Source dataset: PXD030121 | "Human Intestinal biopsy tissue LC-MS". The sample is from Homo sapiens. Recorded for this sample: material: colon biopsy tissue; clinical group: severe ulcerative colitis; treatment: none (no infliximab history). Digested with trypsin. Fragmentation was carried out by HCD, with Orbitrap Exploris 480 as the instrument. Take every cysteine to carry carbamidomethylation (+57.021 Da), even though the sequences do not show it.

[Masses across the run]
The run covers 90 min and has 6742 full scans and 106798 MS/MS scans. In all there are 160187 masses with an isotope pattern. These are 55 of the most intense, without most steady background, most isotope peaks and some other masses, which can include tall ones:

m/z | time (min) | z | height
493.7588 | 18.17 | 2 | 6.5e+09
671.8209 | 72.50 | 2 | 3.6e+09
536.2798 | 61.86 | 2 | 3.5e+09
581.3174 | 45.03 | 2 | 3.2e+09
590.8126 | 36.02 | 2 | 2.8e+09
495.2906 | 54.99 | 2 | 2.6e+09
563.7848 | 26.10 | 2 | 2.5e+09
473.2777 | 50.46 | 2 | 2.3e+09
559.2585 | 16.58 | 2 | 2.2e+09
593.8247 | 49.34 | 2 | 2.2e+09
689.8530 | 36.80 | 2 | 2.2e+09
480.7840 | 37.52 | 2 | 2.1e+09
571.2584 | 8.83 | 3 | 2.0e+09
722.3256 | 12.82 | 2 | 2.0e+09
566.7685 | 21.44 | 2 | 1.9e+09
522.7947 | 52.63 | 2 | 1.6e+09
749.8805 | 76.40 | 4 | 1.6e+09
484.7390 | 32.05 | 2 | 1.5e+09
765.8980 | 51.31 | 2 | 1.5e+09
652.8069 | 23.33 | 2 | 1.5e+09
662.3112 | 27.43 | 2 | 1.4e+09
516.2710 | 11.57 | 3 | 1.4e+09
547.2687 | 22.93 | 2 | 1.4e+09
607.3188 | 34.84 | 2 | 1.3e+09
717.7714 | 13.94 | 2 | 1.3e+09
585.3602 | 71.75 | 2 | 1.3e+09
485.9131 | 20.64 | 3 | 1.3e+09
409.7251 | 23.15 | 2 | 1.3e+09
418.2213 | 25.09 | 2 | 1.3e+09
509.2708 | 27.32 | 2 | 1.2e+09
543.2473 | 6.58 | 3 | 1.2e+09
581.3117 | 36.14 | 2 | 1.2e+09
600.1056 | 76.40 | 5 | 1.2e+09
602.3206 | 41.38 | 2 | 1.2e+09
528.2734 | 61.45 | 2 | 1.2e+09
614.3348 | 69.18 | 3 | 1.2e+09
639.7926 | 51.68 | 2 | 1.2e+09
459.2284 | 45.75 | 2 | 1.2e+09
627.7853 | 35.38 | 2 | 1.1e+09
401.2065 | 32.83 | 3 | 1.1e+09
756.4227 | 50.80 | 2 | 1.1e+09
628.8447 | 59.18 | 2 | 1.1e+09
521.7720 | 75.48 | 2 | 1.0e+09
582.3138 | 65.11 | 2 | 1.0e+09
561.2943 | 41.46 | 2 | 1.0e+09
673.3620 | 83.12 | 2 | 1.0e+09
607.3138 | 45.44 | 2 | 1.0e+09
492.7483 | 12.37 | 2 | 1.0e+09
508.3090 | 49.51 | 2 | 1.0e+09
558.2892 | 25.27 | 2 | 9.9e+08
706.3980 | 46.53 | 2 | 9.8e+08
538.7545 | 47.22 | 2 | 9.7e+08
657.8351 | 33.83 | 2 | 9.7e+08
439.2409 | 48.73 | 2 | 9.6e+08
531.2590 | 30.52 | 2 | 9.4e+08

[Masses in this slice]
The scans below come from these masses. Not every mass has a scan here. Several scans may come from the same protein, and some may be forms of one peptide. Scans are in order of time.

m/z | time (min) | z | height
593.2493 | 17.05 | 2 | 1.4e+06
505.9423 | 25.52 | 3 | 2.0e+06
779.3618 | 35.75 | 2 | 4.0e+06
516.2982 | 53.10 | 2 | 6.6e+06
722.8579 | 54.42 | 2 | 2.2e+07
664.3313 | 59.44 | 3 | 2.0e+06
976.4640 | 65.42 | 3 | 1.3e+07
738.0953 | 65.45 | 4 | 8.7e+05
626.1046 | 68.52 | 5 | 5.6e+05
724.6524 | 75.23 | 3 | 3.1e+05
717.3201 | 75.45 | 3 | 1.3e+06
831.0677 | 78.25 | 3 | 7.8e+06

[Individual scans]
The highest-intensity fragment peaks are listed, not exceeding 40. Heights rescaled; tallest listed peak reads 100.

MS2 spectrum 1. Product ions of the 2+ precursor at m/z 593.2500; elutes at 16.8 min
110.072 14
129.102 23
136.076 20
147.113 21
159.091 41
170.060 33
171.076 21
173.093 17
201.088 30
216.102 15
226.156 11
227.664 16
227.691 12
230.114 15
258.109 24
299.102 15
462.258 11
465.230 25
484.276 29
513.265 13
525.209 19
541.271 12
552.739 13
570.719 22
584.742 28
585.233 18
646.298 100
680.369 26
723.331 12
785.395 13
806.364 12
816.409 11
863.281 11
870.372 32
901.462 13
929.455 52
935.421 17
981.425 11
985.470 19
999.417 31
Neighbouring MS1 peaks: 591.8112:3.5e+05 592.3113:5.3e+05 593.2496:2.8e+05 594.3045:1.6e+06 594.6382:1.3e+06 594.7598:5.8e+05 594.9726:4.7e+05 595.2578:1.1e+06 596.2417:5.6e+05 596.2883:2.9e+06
Putative IDs:
  WEM(+15.99)CTSIDK | near certain
From: Tissue alpha-L-fucosidase (FUCA1, P04066)
Fragment matches: Imm-W at 159.091, y7 at 870.372, y8 at 999.417, prec-NH3++ at 584.742, y1-H2O at 129.102, y1 at 147.113, y8-CH4SO at 935.421, y6 at 723.331, y4 at 462.258

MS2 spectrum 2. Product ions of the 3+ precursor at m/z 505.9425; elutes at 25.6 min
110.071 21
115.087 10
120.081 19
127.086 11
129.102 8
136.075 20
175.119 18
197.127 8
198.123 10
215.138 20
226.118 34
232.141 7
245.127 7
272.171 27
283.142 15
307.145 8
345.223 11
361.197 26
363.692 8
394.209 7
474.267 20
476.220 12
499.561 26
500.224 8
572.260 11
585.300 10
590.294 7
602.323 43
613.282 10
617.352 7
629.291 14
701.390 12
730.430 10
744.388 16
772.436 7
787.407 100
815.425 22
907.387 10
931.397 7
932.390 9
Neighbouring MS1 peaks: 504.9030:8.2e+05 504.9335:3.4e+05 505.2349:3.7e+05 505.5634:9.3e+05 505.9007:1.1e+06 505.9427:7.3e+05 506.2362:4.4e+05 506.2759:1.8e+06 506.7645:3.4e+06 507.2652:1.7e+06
Putative IDs:
  KLDNTTAAVQELGR | near certain
From: Early endosome antigen 1 (EEA1, Q15075)
Fragment matches: y5 at 602.323, b8 at 815.425, y4 at 474.267, y1 at 175.119, b7 at 744.388, y6 at 701.390, y3 at 345.223, y5-NH3 at 585.300, b7-H2O++ at 363.692, y7 at 772.436, y2 at 232.141

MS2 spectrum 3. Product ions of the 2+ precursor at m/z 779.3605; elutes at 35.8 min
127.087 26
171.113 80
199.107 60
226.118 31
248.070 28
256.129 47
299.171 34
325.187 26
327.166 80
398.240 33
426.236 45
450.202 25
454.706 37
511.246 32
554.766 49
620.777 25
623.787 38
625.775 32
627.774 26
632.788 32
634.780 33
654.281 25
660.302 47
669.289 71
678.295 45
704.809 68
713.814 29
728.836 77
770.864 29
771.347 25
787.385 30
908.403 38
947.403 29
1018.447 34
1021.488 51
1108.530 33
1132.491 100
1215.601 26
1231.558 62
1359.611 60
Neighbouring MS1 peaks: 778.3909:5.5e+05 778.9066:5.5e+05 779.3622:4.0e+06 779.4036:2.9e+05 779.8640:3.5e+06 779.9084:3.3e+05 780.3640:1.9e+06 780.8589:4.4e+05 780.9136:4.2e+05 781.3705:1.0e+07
Putative IDs:
  TPGAVNACHLSCSAL | near certain
From: Lysozyme C (LYZ, P61626)
Fragment matches: y10 at 1132.491, a2 at 171.113, b4 at 327.166, y14++ at 728.836, b13-H2O++ at 669.289, b14-H2O++ at 704.809, y11 at 1231.558, b2 at 199.107, y13 at 1359.611, b10 at 1021.488, b11++ at 554.766, b3 at 256.129, b5 at 426.236, b13++ at 678.295, b9 at 908.403, b9++ at 454.706, a4 at 299.171, y9 at 1018.447, b12++ at 634.780, a5 at 398.240, b11 at 1108.530, b10++ at 511.246, b12-H2O++ at 625.775, int PGA at 226.118, y7 at 787.385, y8 at 947.403, b14++ at 713.814, int SC at 248.070, int PGAV at 325.187, b8 at 771.347, y4 at 450.202

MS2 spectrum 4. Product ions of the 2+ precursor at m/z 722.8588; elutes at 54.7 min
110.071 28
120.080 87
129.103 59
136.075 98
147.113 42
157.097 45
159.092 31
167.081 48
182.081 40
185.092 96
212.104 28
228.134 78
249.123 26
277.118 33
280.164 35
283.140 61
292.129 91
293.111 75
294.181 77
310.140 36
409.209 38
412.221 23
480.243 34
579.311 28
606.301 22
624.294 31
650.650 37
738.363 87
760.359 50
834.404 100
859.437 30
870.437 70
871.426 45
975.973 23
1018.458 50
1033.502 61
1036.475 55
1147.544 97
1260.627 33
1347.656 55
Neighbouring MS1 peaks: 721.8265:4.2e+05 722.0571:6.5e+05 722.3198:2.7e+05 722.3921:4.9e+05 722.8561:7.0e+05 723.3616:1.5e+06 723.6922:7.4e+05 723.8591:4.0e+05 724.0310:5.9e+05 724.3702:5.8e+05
Putative IDs: no peptide assigned

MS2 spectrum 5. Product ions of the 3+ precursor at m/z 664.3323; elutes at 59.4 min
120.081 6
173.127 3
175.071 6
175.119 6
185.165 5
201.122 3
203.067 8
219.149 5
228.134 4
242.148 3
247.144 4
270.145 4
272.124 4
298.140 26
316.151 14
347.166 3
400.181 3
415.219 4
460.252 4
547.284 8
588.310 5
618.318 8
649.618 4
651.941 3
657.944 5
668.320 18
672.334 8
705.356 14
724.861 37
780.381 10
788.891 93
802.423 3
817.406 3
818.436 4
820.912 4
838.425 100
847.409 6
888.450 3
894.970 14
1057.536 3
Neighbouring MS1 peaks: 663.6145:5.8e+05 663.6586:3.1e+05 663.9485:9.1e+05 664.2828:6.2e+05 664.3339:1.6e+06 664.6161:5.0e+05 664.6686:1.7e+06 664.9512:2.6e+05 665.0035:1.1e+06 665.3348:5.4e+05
Putative IDs:
  DSIVQLCTARPERPMAF | very likely
From: cAMP-dependent protein kinase type I-alpha regulatory subunit (PRKAR1A, P10644)
Fragment matches: y14++ at 838.425, y13++ at 788.891, y12++ at 724.861, b3-H2O at 298.140, y11++ at 668.320, b3 at 316.151, y15++ at 894.970, y13-NH3++ at 780.381, b2 at 203.067, Imm-F at 120.081, a2 at 175.071, y7 at 847.409, int VQ at 228.134, b4 at 415.219, y9-NH3 at 1057.536, int SI at 201.122, int QL at 242.148, int SI-CO at 173.127

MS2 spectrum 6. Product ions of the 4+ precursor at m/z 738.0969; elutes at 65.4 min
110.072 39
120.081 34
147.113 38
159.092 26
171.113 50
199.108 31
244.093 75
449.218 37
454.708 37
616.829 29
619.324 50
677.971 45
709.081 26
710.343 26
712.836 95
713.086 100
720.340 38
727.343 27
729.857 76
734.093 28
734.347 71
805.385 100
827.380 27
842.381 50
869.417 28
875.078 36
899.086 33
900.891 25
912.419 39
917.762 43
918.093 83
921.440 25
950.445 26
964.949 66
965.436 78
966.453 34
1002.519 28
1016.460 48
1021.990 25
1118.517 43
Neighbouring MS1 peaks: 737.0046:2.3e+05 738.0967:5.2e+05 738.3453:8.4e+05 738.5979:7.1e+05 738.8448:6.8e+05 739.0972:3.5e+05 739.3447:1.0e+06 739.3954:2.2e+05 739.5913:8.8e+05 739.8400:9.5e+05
Putative IDs:
  TPGAVNACHLSCSALLQDNIADAVACAK plus a sodium ion in place of a proton (+21.982 Da), site not determined | toss-up
From: Lysozyme C (LYZ, P61626), if the peptide is right
Fragment matches: y27++++ 13C at 713.086, y8 at 805.385, y27++++ at 712.836, y26+++ 13C at 918.093, y7 at 734.347, y18++ at 964.949, a2 at 171.113, y6 at 619.324, b19++ at 1016.460, y26+++ at 917.762, Imm-H at 110.072, y17-H2O++ at 912.419, y1 at 147.113, b9++ at 454.708, y4 at 449.218, y24+++ at 875.078, b2 at 199.108, y17++ at 921.440

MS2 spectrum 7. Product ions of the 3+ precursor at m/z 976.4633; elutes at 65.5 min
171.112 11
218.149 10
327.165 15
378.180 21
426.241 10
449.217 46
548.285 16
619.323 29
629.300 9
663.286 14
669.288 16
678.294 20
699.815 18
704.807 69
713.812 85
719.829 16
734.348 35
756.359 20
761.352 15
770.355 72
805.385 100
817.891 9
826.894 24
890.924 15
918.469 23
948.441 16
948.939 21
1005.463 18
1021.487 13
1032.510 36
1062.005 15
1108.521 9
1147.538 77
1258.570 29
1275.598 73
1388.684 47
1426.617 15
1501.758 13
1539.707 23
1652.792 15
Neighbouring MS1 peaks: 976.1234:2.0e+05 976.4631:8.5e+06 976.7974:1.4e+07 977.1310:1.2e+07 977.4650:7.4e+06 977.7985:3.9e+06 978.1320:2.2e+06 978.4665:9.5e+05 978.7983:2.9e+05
Compared with scan 3, the neutral mass is about 1369.66 Da heavier. Shared peaks include that scan's b4, b10, b11, b13++ and b14++.
Putative IDs:
  TPGAVNACHLSCSALLQDNIADAVACAK | near certain
From: Lysozyme C (LYZ, P61626)
Fragment matches: y8 at 805.385, b14++ at 713.812, y11 at 1147.538, y12 at 1275.598, b15++ at 770.355, b14-H2O++ at 704.807, y13 at 1388.684, y4 at 449.217, y10 at 1032.510, y7 at 734.348, y12-NH3 at 1258.570, y6 at 619.323, b16++ at 826.894, b15 at 1539.707, y9 at 918.469, y3 at 378.180, b18++ 13C at 948.939, b13++ at 678.294, b19++ at 1005.463, y5 at 548.285, b13-H2O++ at 669.288, b18++ at 948.441, b16 at 1652.792, b17++ at 890.924, b4 at 327.165, b15-H2O++ at 761.352, b20++ at 1062.005, b14 at 1426.617, b10 at 1021.487, y14 at 1501.758, a2 at 171.112, y2 at 218.149, b11 at 1108.521, b16-H2O++ at 817.891, y12-H2O++ at 629.300

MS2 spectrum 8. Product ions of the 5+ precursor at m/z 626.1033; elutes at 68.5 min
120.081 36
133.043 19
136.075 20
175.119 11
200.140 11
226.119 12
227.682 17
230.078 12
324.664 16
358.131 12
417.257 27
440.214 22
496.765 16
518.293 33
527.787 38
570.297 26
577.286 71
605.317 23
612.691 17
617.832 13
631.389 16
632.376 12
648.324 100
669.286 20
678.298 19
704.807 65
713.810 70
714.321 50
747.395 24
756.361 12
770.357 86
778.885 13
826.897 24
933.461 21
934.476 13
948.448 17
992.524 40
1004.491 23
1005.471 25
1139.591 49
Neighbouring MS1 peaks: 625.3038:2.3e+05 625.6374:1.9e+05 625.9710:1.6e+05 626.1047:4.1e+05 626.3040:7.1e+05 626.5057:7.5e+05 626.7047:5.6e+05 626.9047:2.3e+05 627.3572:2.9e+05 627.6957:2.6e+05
Putative IDs:
  TPGAVNACHLSCSALLQDNIADAVACAK(+43.01)R | toss-up
From: Lysozyme C (LYZ, P61626), if the peptide is right
Fragment matches: y5 at 648.324, b15++ at 770.357, y4 at 577.286, b14++ at 713.810, b14-H2O++ at 704.807, y3 at 417.257, b19++ at 1005.471, y6 at 747.395, b16++ at 826.897, y9 at 1004.491, y8 at 933.461, b13-H2O++ at 669.286, Imm-C(cam) at 133.043, b13++ at 678.298, b18++ at 948.448, y5++ at 324.664, int DN at 230.078, int PGA at 226.119, y1 at 175.119

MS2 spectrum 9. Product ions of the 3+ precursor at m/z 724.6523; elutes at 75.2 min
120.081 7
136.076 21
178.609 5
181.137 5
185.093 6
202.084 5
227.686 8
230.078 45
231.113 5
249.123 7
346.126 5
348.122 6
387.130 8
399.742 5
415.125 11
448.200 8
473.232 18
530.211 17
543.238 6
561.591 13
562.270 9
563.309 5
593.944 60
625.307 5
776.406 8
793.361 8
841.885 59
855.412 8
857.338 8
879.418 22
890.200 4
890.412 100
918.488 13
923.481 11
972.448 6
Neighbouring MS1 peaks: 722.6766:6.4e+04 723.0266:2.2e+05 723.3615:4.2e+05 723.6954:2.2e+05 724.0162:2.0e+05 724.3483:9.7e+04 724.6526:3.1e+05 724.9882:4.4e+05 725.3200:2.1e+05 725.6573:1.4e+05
Putative IDs:
  DNYPPGFSYADFGPQFTAR + a sodium ion in place of a proton (+21.982 Da) (site open) | toss-up
From: Tissue alpha-L-fucosidase (FUCA1, P04066), if the peptide is right
Fragment matches: y16++ at 890.412, y16+++ at 593.944, y15++ at 841.885, b2 at 230.078, Imm-Y at 136.076, y8 at 923.481, y14++ at 793.361, y7 at 776.406, int FT at 249.123, Imm-F at 120.081, a2 at 202.084, int FT-H2O at 231.113

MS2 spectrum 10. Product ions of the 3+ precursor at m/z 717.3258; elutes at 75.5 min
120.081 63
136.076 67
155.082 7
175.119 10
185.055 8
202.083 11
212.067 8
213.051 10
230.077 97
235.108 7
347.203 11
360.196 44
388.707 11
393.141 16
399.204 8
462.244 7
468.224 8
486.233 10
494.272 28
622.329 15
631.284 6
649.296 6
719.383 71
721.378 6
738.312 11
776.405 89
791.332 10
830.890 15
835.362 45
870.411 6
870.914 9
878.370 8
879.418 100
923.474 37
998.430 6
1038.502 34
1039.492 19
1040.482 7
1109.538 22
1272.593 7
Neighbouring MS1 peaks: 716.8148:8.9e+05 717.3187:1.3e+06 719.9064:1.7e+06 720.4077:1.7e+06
Putative IDs:
  DNYPPGFSYADFGPQFTAR | near certain
From: Tissue alpha-L-fucosidase (FUCA1, P04066)
Fragment matches: y16++ at 879.418, b2 at 230.077, y7 at 776.405, y6 at 719.383, Imm-Y at 136.076, Imm-F at 120.081, y6++ at 360.196, y8 at 923.474, y9 at 1038.502, y4 at 494.272, y10 at 1109.538, b3 at 393.141, y5 at 622.329, y15++ at 830.890, a2 at 202.083, y3 at 347.203, y7++ at 388.707, b7 at 791.332, b2-NH3 at 213.051, y1 at 175.119, int PPGFS at 486.233, y16-H2O++ 13C at 870.914, int PPGF at 399.204, b2-H2O at 212.067, b8 at 878.370, y8++ at 462.244, int FS at 235.108, y11 at 1272.593, int PG at 155.082, y16-H2O++ at 870.411, int PPGFSY at 649.296

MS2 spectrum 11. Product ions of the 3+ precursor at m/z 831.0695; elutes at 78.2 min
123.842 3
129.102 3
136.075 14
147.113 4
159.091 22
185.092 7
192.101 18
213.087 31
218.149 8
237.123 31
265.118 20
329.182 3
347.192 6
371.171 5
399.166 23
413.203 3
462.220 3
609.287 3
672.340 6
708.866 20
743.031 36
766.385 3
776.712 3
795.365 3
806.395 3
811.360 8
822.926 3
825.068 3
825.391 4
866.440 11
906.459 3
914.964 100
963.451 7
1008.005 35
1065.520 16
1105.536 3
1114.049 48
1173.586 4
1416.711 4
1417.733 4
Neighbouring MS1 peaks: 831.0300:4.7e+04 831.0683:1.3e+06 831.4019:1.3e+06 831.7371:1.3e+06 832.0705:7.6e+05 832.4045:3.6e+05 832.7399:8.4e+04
Putative IDs:
  YTPDWPSLDSRPLPAWFDEAK | near certain
From: Tissue alpha-L-fucosidase (FUCA1, P04066)
Fragment matches: y16++ at 914.964, y19++ at 1114.049, y19+++ at 743.031, y17++ at 1008.005, a2 at 237.123, int PD at 213.087, int PDW at 399.166, Imm-W at 159.091, y12++ at 708.866, b2 at 265.118, y18++ at 1065.520, Imm-Y at 136.075, y15++ at 866.440, y2 at 218.149, int PS at 185.092, y8 at 963.451, y3 at 347.192, int WPS at 371.171, y1 at 147.113, y10 at 1173.586, prec-NH3+++ at 825.391, y12 at 1416.711, int PSLD at 413.203, y13++ at 766.385, prec-H2O+++ at 825.068, y16-NH3++ at 906.459, y20+++ at 776.712, y4 at 462.220, y5 at 609.287, y19-NH3++ at 1105.536, y1-H2O at 129.102, y6 at 795.365, y3-H2O at 329.182, y14++ at 822.926

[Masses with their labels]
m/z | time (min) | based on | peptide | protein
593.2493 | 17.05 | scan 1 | WEM(+15.99)CTSIDK | FUCA1
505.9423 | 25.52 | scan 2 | KLDNTTAAVQELGR | EEA1
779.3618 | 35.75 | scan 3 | TPGAVNACHLSCSAL | LYZ
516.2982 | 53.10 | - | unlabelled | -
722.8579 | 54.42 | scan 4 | unlabelled | -
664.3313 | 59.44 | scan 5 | DSIVQLCTARPERPMAF | PRKAR1A
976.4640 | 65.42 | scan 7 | TPGAVNACHLSCSALLQDNIADAVACAK | LYZ
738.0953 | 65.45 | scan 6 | TPGAVNACHLSCSALLQDNIADAVACAK with a sodium ion in place of a proton (+21.982 Da) (unlocalised) (only a guess) | LYZ, if the peptide is right
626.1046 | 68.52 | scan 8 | TPGAVNACHLSCSALLQDNIADAVACAK(+43.01)R (only a guess) | LYZ, if the peptide is right
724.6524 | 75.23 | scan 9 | DNYPPGFSYADFGPQFTAR plus a sodium ion in place of a proton (+21.982 Da), site not determined (only a guess) | FUCA1, if the peptide is right
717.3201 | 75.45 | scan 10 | DNYPPGFSYADFGPQFTAR | FUCA1
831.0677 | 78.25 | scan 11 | YTPDWPSLDSRPLPAWFDEAK | FUCA1

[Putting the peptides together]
- Scans 1, 10 and 11: 3 peptides of Tissue alpha-L-fucosidase (FUCA1, P04066). These scans cover residues 37-57, 95-113 and 293-301 of its 466 residues. Scan 9 may belong here too.
- Scans 3 and 7: 2 peptides of Lysozyme C (LYZ, P61626). These scans cover residues 88-115 of its 148 residues. Scans 6 and 8 may belong here too.